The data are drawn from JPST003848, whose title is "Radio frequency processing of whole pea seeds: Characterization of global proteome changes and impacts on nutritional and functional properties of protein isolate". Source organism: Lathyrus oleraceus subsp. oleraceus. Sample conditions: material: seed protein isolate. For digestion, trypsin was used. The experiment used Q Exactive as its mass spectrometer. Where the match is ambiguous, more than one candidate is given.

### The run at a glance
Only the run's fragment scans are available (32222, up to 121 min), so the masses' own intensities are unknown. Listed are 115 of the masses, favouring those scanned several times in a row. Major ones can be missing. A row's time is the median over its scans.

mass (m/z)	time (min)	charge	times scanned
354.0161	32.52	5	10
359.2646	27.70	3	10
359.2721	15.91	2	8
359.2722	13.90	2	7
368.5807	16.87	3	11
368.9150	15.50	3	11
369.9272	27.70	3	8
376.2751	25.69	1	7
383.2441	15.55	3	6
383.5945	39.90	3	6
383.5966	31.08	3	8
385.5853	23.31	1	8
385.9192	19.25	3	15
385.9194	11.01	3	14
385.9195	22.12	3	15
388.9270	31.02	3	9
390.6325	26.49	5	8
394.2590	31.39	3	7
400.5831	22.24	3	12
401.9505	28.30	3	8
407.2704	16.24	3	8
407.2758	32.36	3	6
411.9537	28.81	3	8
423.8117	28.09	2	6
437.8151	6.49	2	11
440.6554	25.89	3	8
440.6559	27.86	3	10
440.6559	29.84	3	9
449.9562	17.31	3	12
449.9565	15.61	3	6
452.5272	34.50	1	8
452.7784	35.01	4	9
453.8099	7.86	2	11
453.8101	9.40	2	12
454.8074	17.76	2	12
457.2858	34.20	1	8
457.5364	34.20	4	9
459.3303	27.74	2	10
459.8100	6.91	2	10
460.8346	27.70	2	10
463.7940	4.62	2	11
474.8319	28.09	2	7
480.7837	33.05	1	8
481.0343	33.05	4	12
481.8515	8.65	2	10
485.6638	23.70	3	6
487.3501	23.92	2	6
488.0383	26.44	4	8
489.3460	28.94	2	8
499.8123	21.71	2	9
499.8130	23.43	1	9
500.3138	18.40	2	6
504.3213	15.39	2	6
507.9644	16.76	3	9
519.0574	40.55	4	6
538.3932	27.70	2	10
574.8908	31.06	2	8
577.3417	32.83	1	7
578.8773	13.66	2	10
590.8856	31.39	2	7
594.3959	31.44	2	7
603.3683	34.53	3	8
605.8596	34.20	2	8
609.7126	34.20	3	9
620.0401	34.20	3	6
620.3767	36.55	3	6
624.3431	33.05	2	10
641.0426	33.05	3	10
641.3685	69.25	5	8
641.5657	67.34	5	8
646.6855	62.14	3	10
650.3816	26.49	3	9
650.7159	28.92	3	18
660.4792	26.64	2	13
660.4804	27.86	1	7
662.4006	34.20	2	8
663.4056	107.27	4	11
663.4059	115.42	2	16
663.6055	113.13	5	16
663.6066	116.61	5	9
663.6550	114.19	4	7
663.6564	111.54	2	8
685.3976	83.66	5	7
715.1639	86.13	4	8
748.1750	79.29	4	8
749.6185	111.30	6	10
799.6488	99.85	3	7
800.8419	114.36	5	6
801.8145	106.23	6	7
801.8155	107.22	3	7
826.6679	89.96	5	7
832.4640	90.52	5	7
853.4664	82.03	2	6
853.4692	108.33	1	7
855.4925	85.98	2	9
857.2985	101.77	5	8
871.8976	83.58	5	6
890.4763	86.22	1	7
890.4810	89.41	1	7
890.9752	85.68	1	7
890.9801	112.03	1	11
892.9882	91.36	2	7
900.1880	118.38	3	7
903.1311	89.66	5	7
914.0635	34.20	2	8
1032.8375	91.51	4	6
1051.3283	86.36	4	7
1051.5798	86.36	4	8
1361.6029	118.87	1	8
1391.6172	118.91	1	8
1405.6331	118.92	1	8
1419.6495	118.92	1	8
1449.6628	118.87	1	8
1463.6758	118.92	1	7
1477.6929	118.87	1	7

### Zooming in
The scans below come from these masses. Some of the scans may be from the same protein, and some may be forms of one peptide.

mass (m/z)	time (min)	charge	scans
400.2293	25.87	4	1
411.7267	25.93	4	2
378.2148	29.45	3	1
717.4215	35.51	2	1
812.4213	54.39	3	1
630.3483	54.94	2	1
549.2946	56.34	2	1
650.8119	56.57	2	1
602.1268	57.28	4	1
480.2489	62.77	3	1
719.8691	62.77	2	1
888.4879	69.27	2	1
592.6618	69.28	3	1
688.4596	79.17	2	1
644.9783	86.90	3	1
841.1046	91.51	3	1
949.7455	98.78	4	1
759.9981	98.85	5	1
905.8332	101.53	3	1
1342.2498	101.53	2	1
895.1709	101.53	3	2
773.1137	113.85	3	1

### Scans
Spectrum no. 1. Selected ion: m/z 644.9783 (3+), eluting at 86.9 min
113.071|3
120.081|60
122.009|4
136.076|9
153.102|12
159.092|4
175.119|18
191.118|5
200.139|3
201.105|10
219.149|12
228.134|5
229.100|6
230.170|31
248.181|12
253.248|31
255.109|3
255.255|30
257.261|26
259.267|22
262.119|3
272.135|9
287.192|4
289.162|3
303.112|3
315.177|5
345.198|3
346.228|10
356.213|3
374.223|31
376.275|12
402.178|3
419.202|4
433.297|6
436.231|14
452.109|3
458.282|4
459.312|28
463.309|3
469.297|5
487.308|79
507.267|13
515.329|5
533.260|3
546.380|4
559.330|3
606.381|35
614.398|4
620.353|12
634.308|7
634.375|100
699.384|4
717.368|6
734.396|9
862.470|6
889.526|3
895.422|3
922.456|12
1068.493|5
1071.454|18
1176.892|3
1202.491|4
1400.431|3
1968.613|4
Explained peaks:
* 175.119 = y1 +R
* 289.162 = y2 +N
* 436.231 = y3 +F
* 507.267 = y4 +A
* 620.353 = y5 +L
* 734.396 = y6 +N
* 922.456 = y8 +GM
* 1071.454 = y9 +C[+45.9877]
* 1202.491 = y10 +M
* 287.192 = b1 +[+229.1629]-G
* 374.223 = b2 +S
* 487.308 = b3 +L
* 634.375 = b4 +F
* 862.470 = b6 +PM
* 1068.493 = b8 +C[+45.9877]G
* 272.135 = y2-NH3
* 419.202 = y3-NH3
* 717.368 = y6-NH3
* 356.213 = b2-H2O
* 469.297 = b3-H2O
* 346.228 = a2
* 459.312 = a3
* 606.381 = a4
* 200.139 = internal NL-CO
* 201.105 = internal PM-CO
* 228.134 = internal NL
* 229.100 = internal PM
* 262.119 = internal FN
* 303.112 = internal GMN
* 452.109 = internal C[+45.9877]GMN
* 120.081 = immonium F
* 230.170 = intact tag
Plausible peptides:
#1 [+229.1629]-GSLFPMC[+45.9877]GMNLAFNR	strong, 90%
From: Probable UDP-arabinopyranose mutase 1 (UPTG, O04300)

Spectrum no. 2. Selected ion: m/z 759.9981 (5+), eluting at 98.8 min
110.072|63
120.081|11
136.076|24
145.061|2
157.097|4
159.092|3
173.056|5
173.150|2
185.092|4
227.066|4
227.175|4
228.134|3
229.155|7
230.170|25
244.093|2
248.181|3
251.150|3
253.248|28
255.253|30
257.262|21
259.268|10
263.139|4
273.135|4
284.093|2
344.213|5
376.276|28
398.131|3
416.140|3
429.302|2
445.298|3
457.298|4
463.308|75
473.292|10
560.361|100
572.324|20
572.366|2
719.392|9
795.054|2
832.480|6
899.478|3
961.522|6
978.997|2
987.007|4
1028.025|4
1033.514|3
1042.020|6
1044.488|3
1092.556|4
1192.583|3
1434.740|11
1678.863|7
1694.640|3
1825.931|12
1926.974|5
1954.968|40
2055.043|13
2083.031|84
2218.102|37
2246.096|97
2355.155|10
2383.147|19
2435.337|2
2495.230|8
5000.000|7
Explained peaks:
* 376.276 = y1 +K[TMT6plex]
* 463.308 = y2 +S
* 560.361 = y3 +P
* 344.213 = b1 +[TMT6plex]-N
* 457.298 = b2 +L
* 572.324 = b3 +D
* 719.392 = b4 +F
* 832.480 = b5 +L
* 961.522 = b6 +E
* 1092.556 = b7 +M
* 1434.740 = b9 +WR
* 1678.863 = b11 +PF
* 1825.931 = b12 +F
* 1954.968 = b13 +E
* 2083.031 = b14 +Q
* 1042.020 = b14++
* 2246.096 = b15 +Y
* 2383.147 = b16 +H
* 795.054 = b16+++
* 445.298 = y2-H2O
* 1033.514 = b14-NH3++
* 429.302 = a2
* 1926.974 = a13
* 2055.043 = a14
* 2218.102 = a15
* 2355.155 = a16
* 145.061 = internal DG-CO
* 157.097 = internal PS-CO
* 173.056 = internal DG
* 185.092 = internal PS
* 227.175 = internal LI
* 228.134 = internal VQ
* 244.093 = internal QD
* 251.150 = internal HL
* 416.140 = internal QDGD
* 110.072 = immonium H
* 120.081 = immonium F
* 136.076 = immonium Y
* 159.092 = immonium W
* 230.170 = intact tag
Plausible peptides:
#1 [TMT6plex]-NLDFLEMWRPFFEQYHLIIVQDGDPSK[TMT6plex]	very strong, 99%
From: Probable UDP-arabinopyranose mutase 1 (UPTG, O04300)

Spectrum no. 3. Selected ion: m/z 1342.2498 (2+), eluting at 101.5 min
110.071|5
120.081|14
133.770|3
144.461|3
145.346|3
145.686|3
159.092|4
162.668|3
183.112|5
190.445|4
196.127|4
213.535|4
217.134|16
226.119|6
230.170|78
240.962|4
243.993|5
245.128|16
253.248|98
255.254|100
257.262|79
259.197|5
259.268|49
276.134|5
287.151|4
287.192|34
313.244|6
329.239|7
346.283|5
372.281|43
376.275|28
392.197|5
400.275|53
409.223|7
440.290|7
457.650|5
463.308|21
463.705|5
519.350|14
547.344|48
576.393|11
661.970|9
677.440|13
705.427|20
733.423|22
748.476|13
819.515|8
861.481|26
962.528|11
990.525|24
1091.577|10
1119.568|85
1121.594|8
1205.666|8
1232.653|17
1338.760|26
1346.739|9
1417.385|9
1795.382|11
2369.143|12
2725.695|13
Explained peaks:
* 376.275 = y1 +K[TMT6plex]
* 463.308 = y2 +S
* 576.393 = y3 +L
* 677.440 = y4 +T
* 748.476 = y5 +A
* 819.515 = y6 +A
* 1338.760 = y10
* 287.192 = b1 +[TMT6plex]-G
* 400.275 = b2 +I
* 547.344 = b3 +F
* 733.423 = b4 +W
* 861.481 = b5 +Q
* 990.525 = b6 +E
* 1119.568 = b7 +E
* 1232.653 = b8 +I
* 259.197 = a1
* 372.281 = a2
* 519.350 = a3
* 705.427 = a4
* 962.528 = a6
* 1091.577 = a7
* 217.134 = internal PF-CO
* 245.128 = internal PF
* 276.134 = internal FQ
* 392.197 = internal PFF
* 120.081 = immonium F
* 159.092 = immonium W
* 230.170 = intact tag
Plausible peptides:
#1 [TMT6plex]-GIFWQEEIIPFFQAATLSK[TMT6plex]	very strong, 99%
From: Probable UDP-arabinopyranose mutase 1 (UPTG, O04300)

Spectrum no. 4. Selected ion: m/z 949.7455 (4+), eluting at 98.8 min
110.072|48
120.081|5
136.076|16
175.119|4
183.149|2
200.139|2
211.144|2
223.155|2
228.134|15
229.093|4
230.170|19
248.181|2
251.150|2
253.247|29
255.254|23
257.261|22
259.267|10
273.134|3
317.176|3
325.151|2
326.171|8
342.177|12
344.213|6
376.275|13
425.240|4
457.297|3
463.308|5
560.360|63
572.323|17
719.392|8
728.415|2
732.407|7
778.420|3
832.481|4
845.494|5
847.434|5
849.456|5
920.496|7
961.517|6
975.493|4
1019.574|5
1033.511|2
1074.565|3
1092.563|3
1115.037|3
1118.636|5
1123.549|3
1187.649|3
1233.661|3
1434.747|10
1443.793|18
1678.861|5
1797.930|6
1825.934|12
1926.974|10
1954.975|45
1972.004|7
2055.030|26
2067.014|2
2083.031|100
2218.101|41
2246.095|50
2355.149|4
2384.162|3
The same neutral mass as scan 2, at another charge and at about the same time. Recurring here: that scan's b11, b12, b13, b14, b15, y1, y2 and y3.
Explained peaks:
* 376.275 = y1 +K[TMT6plex]
* 463.308 = y2 +S
* 560.360 = y3 +P
* 732.407 = y5 +GD
* 847.434 = y6 +D
* 975.493 = y7 +Q
* 1074.565 = y8 +V
* 1187.649 = y9 +I
* 344.213 = b1 +[TMT6plex]-N
* 457.297 = b2 +L
* 572.323 = b3 +D
* 719.392 = b4 +F
* 832.481 = b5 +L
* 961.517 = b6 +E
* 1092.563 = b7 +M
* 1434.747 = b9 +WR
* 1678.861 = b11 +PF
* 1825.934 = b12 +F
* 1954.975 = b13 +E
* 2083.031 = b14 +Q
* 2246.095 = b15 +Y
* 1123.549 = b15++
* 223.155 = y2-H2O++
* 1033.511 = b14-NH3++
* 1115.037 = b15-NH3++
* 1797.930 = a12
* 1926.974 = a13
* 2055.030 = a14
* 2218.101 = a15
* 200.139 = internal VQ-CO
* 228.134 = internal VQ
* 251.150 = internal HL
* 110.072 = immonium H
* 120.081 = immonium F
* 136.076 = immonium Y
* 230.170 = intact tag
Plausible peptides:
#1 [TMT6plex]-NLDFLEMWRPFFEQYHLIIVQDGDPSK[TMT6plex]	very strong, 99%
From: Probable UDP-arabinopyranose mutase 1 (UPTG, O04300)

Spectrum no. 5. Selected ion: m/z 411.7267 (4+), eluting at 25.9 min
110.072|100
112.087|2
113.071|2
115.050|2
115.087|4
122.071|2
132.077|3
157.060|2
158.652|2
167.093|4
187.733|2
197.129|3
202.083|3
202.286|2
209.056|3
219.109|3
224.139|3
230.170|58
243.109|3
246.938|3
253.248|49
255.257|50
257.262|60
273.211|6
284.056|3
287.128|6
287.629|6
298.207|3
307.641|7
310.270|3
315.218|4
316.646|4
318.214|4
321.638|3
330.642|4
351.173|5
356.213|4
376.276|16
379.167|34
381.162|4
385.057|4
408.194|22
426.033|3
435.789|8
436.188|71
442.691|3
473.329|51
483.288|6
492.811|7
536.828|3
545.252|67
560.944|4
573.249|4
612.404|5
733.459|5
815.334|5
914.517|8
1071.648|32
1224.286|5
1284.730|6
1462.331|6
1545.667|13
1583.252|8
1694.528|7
Explained peaks:
* 376.276 = y1 +K[+229.1629]
* 473.329 = y2 +P
* 315.218 = y3++ +R
* 435.789 = y5++ +QL
* 492.811 = y6++ +N
* 1071.648 = y7 +S
* 379.167 = b1 +[+229.1629]-C[+45.9877]
* 436.188 = b2 +G
* 573.249 = b3 +H
* 287.128 = b3++
* 330.642 = b4++ +S
* 612.404 = y3-NH3
* 321.638 = b4-H2O++
* 442.691 = b6-H2O++
* 351.173 = a1
* 408.194 = a2
* 545.252 = a3
* 202.083 = internal SN
* 243.109 = internal NQ
* 110.072 = immonium H
* 112.087 = immonium R-NH3
* 230.170 = intact tag
Plausible peptides:
#1 [+229.1629]-C[+45.9877]GHSNQLRPK[+229.1629]	strong, 90%
From: Ubiquitin-like domain-containing protein (KIW84_052300, A0A9D5AEY8)

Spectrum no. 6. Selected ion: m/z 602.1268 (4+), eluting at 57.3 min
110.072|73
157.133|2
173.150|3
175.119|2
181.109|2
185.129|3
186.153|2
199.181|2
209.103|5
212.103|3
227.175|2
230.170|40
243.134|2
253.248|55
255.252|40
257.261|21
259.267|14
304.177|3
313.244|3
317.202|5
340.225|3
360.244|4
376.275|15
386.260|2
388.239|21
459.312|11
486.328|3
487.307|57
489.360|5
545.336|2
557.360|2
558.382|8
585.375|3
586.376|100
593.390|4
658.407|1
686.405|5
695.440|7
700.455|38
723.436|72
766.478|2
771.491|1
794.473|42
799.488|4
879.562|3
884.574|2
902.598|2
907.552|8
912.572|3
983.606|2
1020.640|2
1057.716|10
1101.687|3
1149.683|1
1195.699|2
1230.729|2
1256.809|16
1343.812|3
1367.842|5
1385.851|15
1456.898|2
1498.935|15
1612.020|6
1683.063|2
Explained peaks:
* 376.275 = y1 +K[TMT6plex]
* 489.360 = y2 +I
* 700.455 = y4 +PN
* 1057.716 = y5 +K[TMT6plex]
* 593.390 = y6++ +Q
* 1256.809 = y7 +A
* 1385.851 = y8 +E
* 1498.935 = y9 +L
* 1612.020 = y10 +L
* 1683.063 = y11 +A
* 317.202 = b1 +[TMT6plex]-S
* 388.239 = b2 +A
* 487.307 = b3 +V
* 586.376 = b4 +V
* 723.436 = b5 +H
* 794.473 = b6 +A
* 907.552 = b7 +L
* 1020.640 = b8 +L
* 1149.683 = b9 +E
* 1367.842 = y8-H2O
* 360.244 = a2
* 459.312 = a3
* 558.382 = a4
* 695.440 = a5
* 766.478 = a6
* 879.562 = a7
* 157.133 = internal AL-CO
* 181.109 = internal HA-CO
* 185.129 = internal AL
* 199.181 = internal LL-CO
* 209.103 = internal HA
* 212.103 = internal PN
* 227.175 = internal LL
* 243.134 = internal LE
* 557.360 = internal AQK[TMT6plex]
* 686.405 = internal EAQK[TMT6plex]
* 110.072 = immonium H
* 230.170 = intact tag
Plausible peptides:
#1 [TMT6plex]-SAVVHALLEAQK[TMT6plex]PNIK[TMT6plex]	very strong, 99%
From: Glycosyltransferase (KIW84_020490, A0A9D4Y6H8)

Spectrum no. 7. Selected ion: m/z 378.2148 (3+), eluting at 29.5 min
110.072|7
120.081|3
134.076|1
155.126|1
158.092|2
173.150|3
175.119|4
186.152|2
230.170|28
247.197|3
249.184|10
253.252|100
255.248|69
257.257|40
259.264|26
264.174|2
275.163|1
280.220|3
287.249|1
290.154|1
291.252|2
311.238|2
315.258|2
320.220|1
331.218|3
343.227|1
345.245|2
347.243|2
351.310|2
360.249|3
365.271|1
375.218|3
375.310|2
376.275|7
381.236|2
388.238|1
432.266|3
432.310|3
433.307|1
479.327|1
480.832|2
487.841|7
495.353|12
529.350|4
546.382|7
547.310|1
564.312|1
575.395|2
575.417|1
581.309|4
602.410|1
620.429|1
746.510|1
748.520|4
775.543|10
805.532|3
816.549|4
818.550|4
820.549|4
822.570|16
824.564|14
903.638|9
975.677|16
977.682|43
Explained peaks:
* 175.119 = y1 +R
* 564.312 = y4 +FEL
* 331.218 = b1 +[TMT6plex]-T
* 432.266 = b2 +T
* 158.092 = y1-NH3
* 110.072 = immonium H
* 120.081 = immonium F
* 230.170 = intact tag
Plausible peptides:
#1 [TMT6plex]-TTHFELR	strong, 85%
#2 another sequence or form	very weak, 15%
From: Seed biotin-containing protein SBP65 (SBP65, Q41060)

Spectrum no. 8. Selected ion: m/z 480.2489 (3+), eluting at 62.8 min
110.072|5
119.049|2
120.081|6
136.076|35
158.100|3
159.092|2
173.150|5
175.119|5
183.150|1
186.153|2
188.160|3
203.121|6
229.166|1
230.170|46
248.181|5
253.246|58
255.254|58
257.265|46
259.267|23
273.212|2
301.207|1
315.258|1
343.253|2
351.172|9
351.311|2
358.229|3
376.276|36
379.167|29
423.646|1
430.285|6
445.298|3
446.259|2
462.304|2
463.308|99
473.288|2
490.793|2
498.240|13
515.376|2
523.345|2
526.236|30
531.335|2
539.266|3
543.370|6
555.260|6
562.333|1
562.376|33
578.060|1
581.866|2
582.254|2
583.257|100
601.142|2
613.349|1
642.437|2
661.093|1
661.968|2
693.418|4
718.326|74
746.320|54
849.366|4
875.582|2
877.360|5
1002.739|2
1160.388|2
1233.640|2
Explained peaks:
* 376.276 = y1 +K[+229.1629]
* 463.308 = y2 +S
* 562.376 = y3 +V
* 693.418 = y4 +M
* 379.167 = b1 +[+229.1629]-C[+45.9877]
* 526.236 = b2 +F
* 583.257 = b3 +G
* 746.320 = b4 +Y
* 877.360 = b5 +M
* 445.298 = y2-H2O
* 351.172 = a1
* 498.240 = a2
* 555.260 = a3
* 718.326 = a4
* 849.366 = a5
* 120.081 = immonium F
* 136.076 = immonium Y
* 230.170 = intact tag
Plausible peptides:
#1 [+229.1629]-C[+45.9877]FGYMVSK[+229.1629]	strong, 90%
From: Probable UDP-arabinopyranose mutase 1 (UPTG, O04300)

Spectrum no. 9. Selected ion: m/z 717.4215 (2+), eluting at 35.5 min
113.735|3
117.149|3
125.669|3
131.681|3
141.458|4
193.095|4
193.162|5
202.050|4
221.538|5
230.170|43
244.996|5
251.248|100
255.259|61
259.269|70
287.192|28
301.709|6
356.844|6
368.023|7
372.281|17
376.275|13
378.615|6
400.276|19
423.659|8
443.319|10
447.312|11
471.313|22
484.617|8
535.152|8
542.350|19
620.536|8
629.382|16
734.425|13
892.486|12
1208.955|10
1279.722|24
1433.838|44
Explained peaks:
* 376.275 = y1 +K[TMT6plex]
* 447.312 = y2 +A
* 734.425 = y5 +GET
* 892.486 = y7 +SA
* 287.192 = b1 +[TMT6plex]-G
* 400.276 = b2 +L
* 471.313 = b3 +A
* 542.350 = b4 +A
* 629.382 = b5 +S
* 372.281 = a2
* 443.319 = a3
* 1433.838 = p
* 230.170 = intact tag
Plausible peptides:
#1 [TMT6plex]-GLAASAGETAK[TMT6plex]	very strong, 99%
From: Seed biotin-containing protein SBP65 (SBP65, Q41060)

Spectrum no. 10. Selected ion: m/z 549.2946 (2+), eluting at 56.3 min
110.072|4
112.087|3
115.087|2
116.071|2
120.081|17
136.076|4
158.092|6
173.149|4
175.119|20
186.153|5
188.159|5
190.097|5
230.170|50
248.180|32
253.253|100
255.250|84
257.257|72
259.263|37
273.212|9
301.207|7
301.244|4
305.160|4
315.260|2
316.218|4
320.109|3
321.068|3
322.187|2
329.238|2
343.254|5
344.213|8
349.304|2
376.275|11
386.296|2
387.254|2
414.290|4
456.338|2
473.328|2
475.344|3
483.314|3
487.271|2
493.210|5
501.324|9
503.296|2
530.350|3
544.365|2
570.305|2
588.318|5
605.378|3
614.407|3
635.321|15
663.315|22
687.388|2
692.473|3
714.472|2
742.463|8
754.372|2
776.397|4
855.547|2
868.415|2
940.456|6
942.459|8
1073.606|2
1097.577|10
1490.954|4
Explained peaks:
* 175.119 = y1 +R
* 322.187 = y2 +F
* 605.378 = y5 +GII
* 754.372 = y6 +C[+45.9877]
* 344.213 = b1 +[+229.1629]-N
* 493.210 = b2 +C[+45.9877]
* 663.315 = b4 +GI
* 776.397 = b5 +I
* 158.092 = y1-NH3
* 305.160 = y2-NH3
* 316.218 = a1
* 635.321 = a4
* 1097.577 = p
* 112.087 = immonium R-NH3
* 120.081 = immonium F
* 230.170 = intact tag
Plausible peptides:
#1 [+229.1629]-NC[+45.9877]GIIFR	strong, 90%
From: Fumarylacetoacetase (KIW84_014811, A0A9D5BNZ5)

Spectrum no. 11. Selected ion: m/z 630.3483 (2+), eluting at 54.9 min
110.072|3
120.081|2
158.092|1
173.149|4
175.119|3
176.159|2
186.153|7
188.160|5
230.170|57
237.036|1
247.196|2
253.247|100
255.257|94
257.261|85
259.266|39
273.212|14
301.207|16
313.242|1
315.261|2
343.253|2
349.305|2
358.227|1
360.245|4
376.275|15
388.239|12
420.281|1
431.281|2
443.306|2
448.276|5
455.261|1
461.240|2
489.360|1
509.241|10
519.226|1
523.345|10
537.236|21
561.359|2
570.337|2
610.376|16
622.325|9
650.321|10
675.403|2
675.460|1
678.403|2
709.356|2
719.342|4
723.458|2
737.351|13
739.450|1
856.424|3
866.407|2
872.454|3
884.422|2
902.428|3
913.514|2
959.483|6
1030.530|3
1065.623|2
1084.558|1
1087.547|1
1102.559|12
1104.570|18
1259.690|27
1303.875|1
Explained peaks:
* 376.275 = y1 +K[+229.1629]
* 523.345 = y2 +F
* 610.376 = y3 +S
* 723.458 = y4 +I
* 872.454 = y5 +C[+45.9877]
* 959.483 = y6 +S
* 301.207 = b1 +[+229.1629]-A
* 388.239 = b2 +S
* 537.236 = b3 +C[+45.9877]
* 650.321 = b4 +I
* 737.351 = b5 +S
* 884.422 = b6 +F
* 519.226 = b3-H2O
* 719.342 = b5-H2O
* 866.407 = b6-H2O
* 273.212 = a1
* 360.245 = a2
* 509.241 = a3
* 622.325 = a4
* 709.356 = a5
* 856.424 = a6
* 1259.690 = p
* 120.081 = immonium F
* 230.170 = intact tag
Plausible peptides:
#1 [+229.1629]-ASC[+45.9877]ISFK[+229.1629]	strong, 90%
From: Probable UDP-arabinopyranose mutase 1 (UPTG, O04300)

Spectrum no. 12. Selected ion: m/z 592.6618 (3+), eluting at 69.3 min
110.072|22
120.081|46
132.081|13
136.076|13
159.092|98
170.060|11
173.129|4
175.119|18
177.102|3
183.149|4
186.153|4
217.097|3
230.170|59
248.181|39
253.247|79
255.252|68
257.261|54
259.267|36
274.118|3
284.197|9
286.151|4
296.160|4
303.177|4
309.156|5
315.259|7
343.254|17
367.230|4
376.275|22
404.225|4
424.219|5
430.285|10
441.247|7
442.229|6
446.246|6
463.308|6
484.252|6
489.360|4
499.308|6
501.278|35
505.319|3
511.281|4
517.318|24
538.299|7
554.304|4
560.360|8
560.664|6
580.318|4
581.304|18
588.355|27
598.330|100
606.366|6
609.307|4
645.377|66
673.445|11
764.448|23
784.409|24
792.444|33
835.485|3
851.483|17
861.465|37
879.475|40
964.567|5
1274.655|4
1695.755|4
Explained peaks:
* 175.119 = y1 +R
* 303.177 = y2 +Q
* 404.225 = y3 +T
* 501.278 = y4 +P
* 598.330 = y5 +P
* 784.409 = y6 +W
* 343.254 = b1 +[TMT6plex]-L
* 430.285 = b2 +S
* 517.318 = b3 +S
* 588.355 = b4 +A
* 645.377 = b5 +G
* 792.444 = b6 +F
* 879.475 = b7 +S
* 286.151 = y2-NH3
* 484.252 = y4-NH3
* 580.318 = y5-H2O
* 581.304 = y5-NH3
* 499.308 = b3-H2O
* 861.465 = b7-H2O
* 315.259 = a1
* 560.360 = a4
* 764.448 = a6
* 851.483 = a7
* 296.160 = internal PPT
* 424.219 = internal PPTQ
* 120.081 = immonium F
* 159.092 = immonium W
* 230.170 = intact tag
Plausible peptides:
#1 [TMT6plex]-LSSAGFSIWPPTQR	very strong, 99%
From: WPP domain-containing protein (KIW84_051413, A0A9D4WM09)

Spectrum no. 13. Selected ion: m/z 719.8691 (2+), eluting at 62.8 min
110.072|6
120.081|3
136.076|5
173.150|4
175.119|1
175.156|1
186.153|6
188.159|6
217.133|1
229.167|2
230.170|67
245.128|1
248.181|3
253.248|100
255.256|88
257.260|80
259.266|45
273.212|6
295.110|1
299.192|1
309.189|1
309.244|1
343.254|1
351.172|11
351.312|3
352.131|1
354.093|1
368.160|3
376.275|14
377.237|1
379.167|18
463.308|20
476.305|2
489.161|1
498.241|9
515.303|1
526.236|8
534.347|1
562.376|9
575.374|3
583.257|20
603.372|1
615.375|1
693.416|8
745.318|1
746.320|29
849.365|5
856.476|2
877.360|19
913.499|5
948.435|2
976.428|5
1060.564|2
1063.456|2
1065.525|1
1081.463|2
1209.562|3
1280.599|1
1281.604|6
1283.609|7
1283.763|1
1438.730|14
The same neutral mass as scan 8, in a different charge state and at about the same time. Recurring here: scan 8's b2, b3, b4, b5, y1, y2, y3 and y4.
Explained peaks:
* 376.275 = y1 +K[+229.1629]
* 463.308 = y2 +S
* 562.376 = y3 +V
* 693.416 = y4 +M
* 856.476 = y5 +Y
* 913.499 = y6 +G
* 1060.564 = y7 +F
* 379.167 = b1 +[+229.1629]-C[+45.9877]
* 526.236 = b2 +F
* 583.257 = b3 +G
* 746.320 = b4 +Y
* 877.360 = b5 +M
* 976.428 = b6 +V
* 1063.456 = b7 +S
* 351.172 = a1
* 498.241 = a2
* 849.365 = a5
* 948.435 = a6
* 1438.730 = p
* 352.131 = internal GYM
* 368.160 = internal FGY
* 120.081 = immonium F
* 136.076 = immonium Y
* 230.170 = intact tag
Plausible peptides:
#1 [+229.1629]-C[+45.9877]FGYMVSK[+229.1629]	strong, 90%
From: Probable UDP-arabinopyranose mutase 1 (UPTG, O04300)

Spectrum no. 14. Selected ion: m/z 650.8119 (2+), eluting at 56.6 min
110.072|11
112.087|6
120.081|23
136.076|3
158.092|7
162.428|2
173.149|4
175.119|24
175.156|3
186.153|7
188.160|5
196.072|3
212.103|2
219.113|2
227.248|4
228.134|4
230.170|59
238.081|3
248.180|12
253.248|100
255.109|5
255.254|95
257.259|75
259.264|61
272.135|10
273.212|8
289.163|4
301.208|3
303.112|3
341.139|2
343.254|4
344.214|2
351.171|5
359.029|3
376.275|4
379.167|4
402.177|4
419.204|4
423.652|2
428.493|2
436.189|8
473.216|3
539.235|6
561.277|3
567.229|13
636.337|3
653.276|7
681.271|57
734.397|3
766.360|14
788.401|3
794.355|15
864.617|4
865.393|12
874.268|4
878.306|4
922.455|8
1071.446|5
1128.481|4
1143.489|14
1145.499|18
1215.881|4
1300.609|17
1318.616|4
Relative to scan 1, this peptide measures about 632.30 Da lighter. Recurring here: that scan's y1, y2, y6 and y8. Shifted by that mass: scan 1's b8 to 436.189 (b2 here).
Explained peaks:
* 175.119 = y1 +R
* 289.163 = y2 +N
* 734.397 = y6
* 922.455 = y8 +GM
* 379.167 = b1 +[+229.1629]-C[+45.9877]
* 436.189 = b2 +G
* 567.229 = b3 +M
* 681.271 = b4 +N
* 794.355 = b5 +L
* 865.393 = b6 +A
* 158.092 = y1-NH3
* 272.135 = y2-NH3
* 419.204 = y3-NH3
* 351.171 = a1
* 539.235 = a3
* 653.276 = a4
* 766.360 = a5
* 1300.609 = p
* 303.112 = internal GMN
* 112.087 = immonium R-NH3
* 120.081 = immonium F
* 230.170 = intact tag
Plausible peptides:
#1 [+229.1629]-C[+45.9877]GMNLAFNR	strong, 90%
From: Probable UDP-arabinopyranose mutase 1 (UPTG, O04300)

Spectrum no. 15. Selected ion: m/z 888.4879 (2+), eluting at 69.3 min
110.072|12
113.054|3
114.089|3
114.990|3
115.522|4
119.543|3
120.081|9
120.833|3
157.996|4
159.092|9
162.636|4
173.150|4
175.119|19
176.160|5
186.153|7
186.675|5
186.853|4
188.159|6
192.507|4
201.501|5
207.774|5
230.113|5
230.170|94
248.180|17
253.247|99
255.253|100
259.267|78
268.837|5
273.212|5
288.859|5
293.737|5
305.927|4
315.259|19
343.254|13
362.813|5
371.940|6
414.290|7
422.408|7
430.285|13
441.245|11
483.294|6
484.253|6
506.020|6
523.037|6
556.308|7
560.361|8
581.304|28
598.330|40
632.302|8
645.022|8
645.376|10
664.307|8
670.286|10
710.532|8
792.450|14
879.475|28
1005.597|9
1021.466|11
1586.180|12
The same neutral mass as scan 12, at another charge and at about the same time. Recurring here: that scan's b1, b2, b5, b6, b7, y1 and y5.
Explained peaks:
* 175.119 = y1 +R
* 598.330 = y5
* 343.254 = b1 +[TMT6plex]-L
* 430.285 = b2 +S
* 645.376 = b5 +SAG
* 792.450 = b6 +F
* 879.475 = b7 +S
* 484.253 = y4-NH3
* 581.304 = y5-NH3
* 315.259 = a1
* 120.081 = immonium F
* 159.092 = immonium W
* 230.170 = intact tag
Plausible peptides:
#1 [TMT6plex]-LSSAGFSIWPPTQR	very strong, 99%
From: WPP domain-containing protein (KIW84_051413, A0A9D4WM09)

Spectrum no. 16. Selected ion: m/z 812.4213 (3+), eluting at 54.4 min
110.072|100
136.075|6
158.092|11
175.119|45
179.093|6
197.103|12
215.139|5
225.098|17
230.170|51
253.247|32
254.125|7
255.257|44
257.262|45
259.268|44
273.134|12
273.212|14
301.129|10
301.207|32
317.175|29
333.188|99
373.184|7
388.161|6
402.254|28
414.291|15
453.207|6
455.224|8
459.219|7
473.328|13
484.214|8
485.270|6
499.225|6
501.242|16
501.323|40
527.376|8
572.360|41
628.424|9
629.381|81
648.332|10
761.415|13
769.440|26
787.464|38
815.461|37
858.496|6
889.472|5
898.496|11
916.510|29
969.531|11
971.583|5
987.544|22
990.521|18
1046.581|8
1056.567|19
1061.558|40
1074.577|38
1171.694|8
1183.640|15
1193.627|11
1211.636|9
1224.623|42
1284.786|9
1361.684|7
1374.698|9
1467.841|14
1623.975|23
Explained peaks:
* 175.119 = y1 +R
* 333.188 = y3 +GT
* 648.332 = y6 +TVD
* 761.415 = y7 +L
* 889.472 = y8 +Q
* 990.521 = y9 +T
* 1061.558 = y10 +A
* 1224.623 = y11 +Y
* 1361.684 = y12 +H
* 301.207 = b1 +[TMT6plex]-A
* 402.254 = b2 +T
* 501.323 = b3 +V
* 572.360 = b4 +A
* 629.381 = b5 +G
* 815.461 = b6 +W
* 916.510 = b7 +T
* 987.544 = b8 +A
* 1074.577 = b9 +S
* 1211.636 = b10 +H
* 1374.698 = b11 +Y
* 158.092 = y1-NH3
* 898.496 = b7-H2O
* 969.531 = b8-H2O
* 1056.567 = b9-H2O
* 1193.627 = b10-H2O
* 273.212 = a1
* 473.328 = a3
* 787.464 = a6
* 1046.581 = a9
* 1183.640 = a10
* 197.103 = internal SH-CO
* 215.139 = internal LT
* 225.098 = internal SH
* 273.134 = internal HY-CO
* 301.129 = internal HY
* 388.161 = internal SHY
* 110.072 = immonium H
* 136.075 = immonium Y
* 230.170 = intact tag
Plausible peptides:
#1 [TMT6plex]-ATVAGWTASHYATQLTVDGTR	very strong, 99%
From: Seed biotin-containing protein SBP65 (SBP65, Q41060)

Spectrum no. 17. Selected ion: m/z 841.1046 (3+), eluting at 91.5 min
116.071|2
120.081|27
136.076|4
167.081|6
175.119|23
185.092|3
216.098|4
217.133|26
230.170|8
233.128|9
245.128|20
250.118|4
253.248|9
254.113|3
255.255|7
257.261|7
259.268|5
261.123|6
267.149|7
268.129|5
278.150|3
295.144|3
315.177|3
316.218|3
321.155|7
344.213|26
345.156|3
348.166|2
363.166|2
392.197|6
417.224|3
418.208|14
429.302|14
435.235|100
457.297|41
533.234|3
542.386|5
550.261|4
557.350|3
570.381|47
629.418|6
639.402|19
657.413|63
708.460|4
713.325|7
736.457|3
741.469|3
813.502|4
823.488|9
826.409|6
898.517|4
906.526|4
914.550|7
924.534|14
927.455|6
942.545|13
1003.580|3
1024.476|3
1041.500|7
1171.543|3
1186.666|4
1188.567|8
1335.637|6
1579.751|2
Explained peaks:
* 175.119 = y1 +R
* 435.235 = y3 +PY
* 550.261 = y4 +D
* 713.325 = y5 +Y
* 826.409 = y6 +L
* 927.455 = y7 +T
* 1041.500 = y8 +N
* 1188.567 = y9 +F
* 1335.637 = y10 +F
* 1579.751 = y12 +PF
* 344.213 = b1 +[TMT6plex]-N
* 457.297 = b2 +L
* 570.381 = b3 +L
* 657.413 = b4 +S
* 942.545 = b7 +PST
* 1186.666 = b9 +PF
* 321.155 = y2-NH3
* 417.224 = y3-H2O
* 418.208 = y3-NH3
* 533.234 = y4-NH3
* 1024.476 = y8-NH3
* 1171.543 = y9-NH3
* 639.402 = b4-H2O
* 736.457 = b5-H2O
* 823.488 = b6-H2O
* 924.534 = b7-H2O
* 316.218 = a1
* 429.302 = a2
* 542.386 = a3
* 629.418 = a4
* 914.550 = a7
* 167.081 = internal SP-H2O
* 185.092 = internal SP
* 216.098 = internal NT
* 217.133 = internal PF-CO
* 233.128 = internal PY-CO
* 245.128 = internal PF
* 261.123 = internal PY
* 267.149 = internal FF-CO
* 295.144 = internal FF
* 345.156 = internal FNT-H2O
* 363.166 = internal FNT
* 392.197 = internal PFF
* 120.081 = immonium F
* 136.076 = immonium Y
* 230.170 = intact tag
Plausible peptides:
#1 [TMT6plex]-NLLSPSTPFFFNTLYDPYR	very strong, 99%
From: Probable UDP-arabinopyranose mutase 1 (UPTG, O04300)

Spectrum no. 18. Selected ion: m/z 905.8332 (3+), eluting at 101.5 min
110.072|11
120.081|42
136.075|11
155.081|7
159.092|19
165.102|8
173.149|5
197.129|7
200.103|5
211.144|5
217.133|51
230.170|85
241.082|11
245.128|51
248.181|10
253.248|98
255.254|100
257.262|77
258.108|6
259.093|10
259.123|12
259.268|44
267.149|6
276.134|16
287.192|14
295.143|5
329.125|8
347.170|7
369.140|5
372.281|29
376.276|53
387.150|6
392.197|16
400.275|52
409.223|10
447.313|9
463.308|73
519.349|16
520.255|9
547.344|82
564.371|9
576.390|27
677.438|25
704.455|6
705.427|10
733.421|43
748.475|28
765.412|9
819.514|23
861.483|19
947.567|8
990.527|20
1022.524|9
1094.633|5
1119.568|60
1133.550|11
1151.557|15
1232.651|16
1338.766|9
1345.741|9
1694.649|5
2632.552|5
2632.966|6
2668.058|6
Explained peaks: -
Plausible peptides: no peptide assigned

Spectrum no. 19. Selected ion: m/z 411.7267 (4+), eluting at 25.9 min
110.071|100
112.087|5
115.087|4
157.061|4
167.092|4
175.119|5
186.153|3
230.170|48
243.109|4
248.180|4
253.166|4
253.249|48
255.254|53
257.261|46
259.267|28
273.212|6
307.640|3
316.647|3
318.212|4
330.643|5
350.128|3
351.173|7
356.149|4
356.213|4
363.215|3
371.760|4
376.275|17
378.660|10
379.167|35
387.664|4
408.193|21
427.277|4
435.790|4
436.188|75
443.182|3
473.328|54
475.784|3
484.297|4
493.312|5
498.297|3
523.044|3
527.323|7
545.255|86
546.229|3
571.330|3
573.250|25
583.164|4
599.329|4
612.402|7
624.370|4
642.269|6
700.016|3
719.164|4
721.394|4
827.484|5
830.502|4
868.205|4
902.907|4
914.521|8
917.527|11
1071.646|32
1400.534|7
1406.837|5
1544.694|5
Same precursor as scan 5 and at about the same time. The peaks in common include scan 5's b1, b2, b3, b4++, y1, y2, y5++ and y7.
Explained peaks:
* 376.275 = y1 +K[+229.1629]
* 473.328 = y2 +P
* 371.760 = y4++ +LR
* 435.790 = y5++ +Q
* 1071.646 = y7 +SN
* 379.167 = b1 +[+229.1629]-C[+45.9877]
* 436.188 = b2 +G
* 573.250 = b3 +H
* 330.643 = b4++ +S
* 387.664 = b5++ +N
* 612.402 = y3-NH3
* 427.277 = y5-NH3++
* 484.297 = y6-NH3++
* 527.323 = y7-H2O++
* 642.269 = b4-H2O
* 378.660 = b5-H2O++
* 443.182 = b6-NH3++
* 351.173 = a1
* 408.193 = a2
* 545.255 = a3
* 243.109 = internal NQ
* 110.071 = immonium H
* 112.087 = immonium R-NH3
* 230.170 = intact tag
Plausible peptides:
#1 [+229.1629]-C[+45.9877]GHSNQLRPK[+229.1629]	strong, 90%
From: Ubiquitin-like domain-containing protein (KIW84_052300, A0A9D5AEY8)

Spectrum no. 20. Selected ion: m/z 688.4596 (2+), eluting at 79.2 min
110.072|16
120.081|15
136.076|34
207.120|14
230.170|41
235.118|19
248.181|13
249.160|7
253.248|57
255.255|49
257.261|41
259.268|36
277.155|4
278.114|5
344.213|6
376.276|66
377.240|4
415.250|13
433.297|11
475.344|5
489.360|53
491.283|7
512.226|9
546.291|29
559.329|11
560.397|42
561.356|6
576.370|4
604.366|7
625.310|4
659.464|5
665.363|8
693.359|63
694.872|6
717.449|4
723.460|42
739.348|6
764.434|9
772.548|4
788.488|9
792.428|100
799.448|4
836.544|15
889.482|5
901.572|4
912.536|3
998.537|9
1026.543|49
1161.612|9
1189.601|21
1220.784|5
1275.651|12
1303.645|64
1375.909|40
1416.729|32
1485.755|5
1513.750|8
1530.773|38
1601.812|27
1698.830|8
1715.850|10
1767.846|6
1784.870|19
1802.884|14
Explained peaks:
* 376.276 = y1 +K[TMT6plex]
* 475.344 = y2 +V
* 659.464 = y4 +AI
* 772.548 = y5 +L
* 377.240 = b1 +[TMT6plex]-F
* 491.283 = b2 +N
* 604.366 = b3 +L
* 717.449 = b4 +L
* 788.488 = b5 +A
* 901.572 = b6 +I
* 576.370 = a3
* 1375.909 = p
* 120.081 = immonium F
* 230.170 = intact tag
Plausible peptides:
#1 [TMT6plex]-FNLLAIVK[TMT6plex]	strong, 90%
From: Ubiquitin carboxyl-terminal hydrolase (KIW84_061413, A0A9D4W5S2)
Likely also present: [TMT6plex]-NAMFVPHYNLNANSIIYALK[TMT6plex], charge 4, m/z 688.63; its peaks: b2 415.250, y2 489.360, b3 546.291, y3 560.397, b4 693.359, y4 723.460, b5 792.428, y5 836.544, b6 889.482, b7 1026.543, b8 1189.601, b9 1303.645, b10 1416.729, b11 1530.773, b12 1601.812, b13 1715.850, b14 1802.884

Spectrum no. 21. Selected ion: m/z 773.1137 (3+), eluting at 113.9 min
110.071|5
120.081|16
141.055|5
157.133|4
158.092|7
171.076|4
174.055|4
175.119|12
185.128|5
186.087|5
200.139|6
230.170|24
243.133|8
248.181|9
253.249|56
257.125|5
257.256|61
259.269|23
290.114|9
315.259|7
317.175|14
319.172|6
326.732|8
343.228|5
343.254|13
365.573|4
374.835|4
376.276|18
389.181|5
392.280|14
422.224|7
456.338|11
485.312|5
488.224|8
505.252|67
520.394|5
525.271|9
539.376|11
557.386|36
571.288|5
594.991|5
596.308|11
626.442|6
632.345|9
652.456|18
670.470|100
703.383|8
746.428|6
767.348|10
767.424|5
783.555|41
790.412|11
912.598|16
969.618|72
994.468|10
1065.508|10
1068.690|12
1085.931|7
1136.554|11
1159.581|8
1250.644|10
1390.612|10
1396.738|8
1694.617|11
Explained peaks:
* 175.119 = y1 +R
* 319.172 = y3 +GS
* 505.252 = y4 +W
* 767.348 = y6 +FD
* 994.468 = y8 +NI
* 1065.508 = y9 +A
* 1136.554 = y10 +A
* 343.254 = b1 +[TMT6plex]-L
* 456.338 = b2 +L
* 557.386 = b3 +T
* 670.470 = b4 +L
* 783.555 = b5 +I
* 912.598 = b6 +E
* 969.618 = b7 +G
* 1068.690 = b8 +V
* 158.092 = y1-NH3
* 488.224 = y4-NH3
* 539.376 = b3-H2O
* 652.456 = b4-H2O
* 315.259 = a1
* 157.133 = internal LA-CO
* 185.128 = internal LA
* 186.087 = internal AN
* 243.133 = internal IE
* 257.125 = internal AAN
* 120.081 = immonium F
* 230.170 = intact tag
Plausible peptides:
#1 [TMT6plex]-LLTLIEGVLAANIFDWGSR	very strong, 99%
From: Pantothenate kinase 2 (KIW84_053366, A0A9D4WQ95)

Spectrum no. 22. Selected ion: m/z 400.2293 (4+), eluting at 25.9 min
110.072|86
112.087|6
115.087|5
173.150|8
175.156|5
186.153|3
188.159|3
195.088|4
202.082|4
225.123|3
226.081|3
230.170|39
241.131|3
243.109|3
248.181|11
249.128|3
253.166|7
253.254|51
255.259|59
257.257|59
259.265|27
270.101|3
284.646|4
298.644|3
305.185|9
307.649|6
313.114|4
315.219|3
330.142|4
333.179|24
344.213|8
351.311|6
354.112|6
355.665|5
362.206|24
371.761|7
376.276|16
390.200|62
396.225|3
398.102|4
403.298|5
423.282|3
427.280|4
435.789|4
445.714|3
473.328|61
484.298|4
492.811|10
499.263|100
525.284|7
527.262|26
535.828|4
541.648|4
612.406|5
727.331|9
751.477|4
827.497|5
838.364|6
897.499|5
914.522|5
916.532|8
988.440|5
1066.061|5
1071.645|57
Compared with scan 5, this peptide measures about 45.99 Da lighter. Recurring here: that scan's y1, y2, y3++, y5++, y6++ and y7. Shifted by that mass, divided by the ion's charge: that scan's b1 to 333.179, b2 to 390.200, b3 to 527.262, b4++ to 307.649.
Explained peaks:
* 376.276 = y1 +K[+229.1629]
* 473.328 = y2 +P
* 315.219 = y3++ +R
* 371.761 = y4++ +L
* 435.789 = y5++ +Q
* 492.811 = y6++ +N
* 1071.645 = y7 +S
* 333.179 = b1 +[+229.1629]-C
* 390.200 = b2 +G
* 527.262 = b3 +H
* 307.649 = b4++ +S
* 612.406 = y3-NH3
* 427.280 = y5-NH3++
* 484.298 = y6-NH3++
* 298.644 = b4-H2O++
* 355.665 = b5-H2O++
* 305.185 = a1
* 362.206 = a2
* 499.263 = a3
* 195.088 = internal GH
* 202.082 = internal SN
* 243.109 = internal NQ
* 330.142 = internal SNQ
* 110.072 = immonium H
* 112.087 = immonium R-NH3
* 230.170 = intact tag
Plausible peptides:
#1 [+229.1629]-CGHSNQLRPK[+229.1629]	strong, 90%
From: Ubiquitin-like domain-containing protein (KIW84_052300, A0A9D5AEY8)

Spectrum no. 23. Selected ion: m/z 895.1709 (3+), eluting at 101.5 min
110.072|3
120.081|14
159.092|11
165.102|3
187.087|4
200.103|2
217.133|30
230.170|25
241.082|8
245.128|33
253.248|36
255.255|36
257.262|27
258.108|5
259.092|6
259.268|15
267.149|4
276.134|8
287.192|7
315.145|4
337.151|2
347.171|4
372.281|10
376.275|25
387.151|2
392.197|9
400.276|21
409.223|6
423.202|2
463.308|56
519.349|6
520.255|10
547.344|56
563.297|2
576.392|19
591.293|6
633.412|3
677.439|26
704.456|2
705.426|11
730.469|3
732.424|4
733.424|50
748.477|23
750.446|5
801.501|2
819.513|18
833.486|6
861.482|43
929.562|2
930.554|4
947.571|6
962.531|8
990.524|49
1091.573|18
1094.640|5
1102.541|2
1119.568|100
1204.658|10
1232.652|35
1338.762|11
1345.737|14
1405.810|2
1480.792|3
The same neutral mass as scan 3, in a different charge state and at about the same time. Shared peaks include that scan's b8, y1, y2, y3, y4, y5, y6 and y10.
Explained peaks:
* 376.275 = y1 +K[TMT6plex]
* 463.308 = y2 +S
* 576.392 = y3 +L
* 677.439 = y4 +T
* 748.477 = y5 +A
* 819.513 = y6 +A
* 947.571 = y7 +Q
* 1094.640 = y8 +F
* 1338.762 = y10 +PF
* 287.192 = b1 +[TMT6plex]-G
* 400.276 = b2 +I
* 547.344 = b3 +F
* 733.424 = b4 +W
* 861.482 = b5 +Q
* 990.524 = b6 +E
* 1119.568 = b7 +E
* 1232.652 = b8 +I
* 1345.737 = b9 +I
* 730.469 = y5-H2O
* 801.501 = y6-H2O
* 929.562 = y7-H2O
* 930.554 = y7-NH3
* 1102.541 = b7-NH3
* 372.281 = a2
* 519.349 = a3
* 705.426 = a4
* 833.486 = a5
* 962.531 = a6
* 1091.573 = a7
* 1204.658 = a8
* 200.103 = internal QA
* 217.133 = internal PF-CO
* 241.082 = internal EE-H2O
* 245.128 = internal PF
* 258.108 = internal QE
* 259.092 = internal EE
* 276.134 = internal FQ
* 315.145 = internal WQ
* 347.171 = internal FQA
* 387.151 = internal QEE
* 392.197 = internal PFF
* 423.202 = internal FFQ
* 520.255 = internal PFFQ
* 591.293 = internal PFFQA
* 120.081 = immonium F
* 159.092 = immonium W
* 230.170 = intact tag
Plausible peptides:
#1 [TMT6plex]-GIFWQEEIIPFFQAATLSK[TMT6plex]	very strong, 99%
From: Probable UDP-arabinopyranose mutase 1 (UPTG, O04300)

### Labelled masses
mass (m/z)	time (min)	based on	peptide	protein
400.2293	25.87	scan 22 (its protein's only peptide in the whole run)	[+229.1629]-CGHSNQLRPK[+229.1629]	Ubiquitin-like domain-containing protein (A0A9D5AEY8) (rests on one peptide)
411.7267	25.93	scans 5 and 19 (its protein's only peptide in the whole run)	[+229.1629]-C[+45.9877]GHSNQLRPK[+229.1629]	Ubiquitin-like domain-containing protein (A0A9D5AEY8) (rests on one peptide)
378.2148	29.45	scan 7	[TMT6plex]-TTHFELR	SBP65
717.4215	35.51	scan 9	[TMT6plex]-GLAASAGETAK[TMT6plex]	SBP65
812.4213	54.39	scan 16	[TMT6plex]-ATVAGWTASHYATQLTVDGTR	SBP65
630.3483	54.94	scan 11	[+229.1629]-ASC[+45.9877]ISFK[+229.1629]	UPTG
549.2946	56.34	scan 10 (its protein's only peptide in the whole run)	[+229.1629]-NC[+45.9877]GIIFR	Fumarylacetoacetase (A0A9D5BNZ5) (rests on one peptide)
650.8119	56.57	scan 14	[+229.1629]-C[+45.9877]GMNLAFNR	UPTG
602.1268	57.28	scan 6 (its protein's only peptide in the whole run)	[TMT6plex]-SAVVHALLEAQK[TMT6plex]PNIK[TMT6plex]	Glycosyltransferase (A0A9D4Y6H8) (rests on one peptide)
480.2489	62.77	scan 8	[+229.1629]-C[+45.9877]FGYMVSK[+229.1629]	UPTG
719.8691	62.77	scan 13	[+229.1629]-C[+45.9877]FGYMVSK[+229.1629]	UPTG
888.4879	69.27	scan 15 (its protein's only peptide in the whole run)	[TMT6plex]-LSSAGFSIWPPTQR	WPP domain-containing protein (A0A9D4WM09) (rests on one peptide)
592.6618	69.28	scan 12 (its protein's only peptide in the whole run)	[TMT6plex]-LSSAGFSIWPPTQR	WPP domain-containing protein (A0A9D4WM09) (rests on one peptide)
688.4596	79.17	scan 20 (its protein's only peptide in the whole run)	[TMT6plex]-FNLLAIVK[TMT6plex]	Ubiquitin carboxyl-terminal hydrolase (A0A9D4W5S2) (rests on one peptide)
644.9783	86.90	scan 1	[+229.1629]-GSLFPMC[+45.9877]GMNLAFNR	UPTG
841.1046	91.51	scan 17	[TMT6plex]-NLLSPSTPFFFNTLYDPYR	UPTG
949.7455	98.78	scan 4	[TMT6plex]-NLDFLEMWRPFFEQYHLIIVQDGDPSK[TMT6plex]	UPTG
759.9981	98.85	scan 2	[TMT6plex]-NLDFLEMWRPFFEQYHLIIVQDGDPSK[TMT6plex]	UPTG
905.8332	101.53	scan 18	unknown	-
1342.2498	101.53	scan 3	[TMT6plex]-GIFWQEEIIPFFQAATLSK[TMT6plex]	UPTG
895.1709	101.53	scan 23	[TMT6plex]-GIFWQEEIIPFFQAATLSK[TMT6plex]	UPTG
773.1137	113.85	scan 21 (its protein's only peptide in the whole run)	[TMT6plex]-LLTLIEGVLAANIFDWGSR	Pantothenate kinase 2 (A0A9D4WQ95) (rests on one peptide)

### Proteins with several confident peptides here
- Scans 1, 2, 3, 4, 8, 11, 13, 14, 17 and 23: 7 peptides of Probable UDP-arabinopyranose mutase 1 (UPTG, O04300). These scans cover residues 24-50, 76-82, 88-95, 126-144, 202-216 and 282-300 of its 364 residues.
- Scans 7, 9 and 16: 3 peptides of Seed biotin-containing protein SBP65 (SBP65, Q41060). These scans cover residues 29-35, 327-347 and 377-387 of its 551 residues.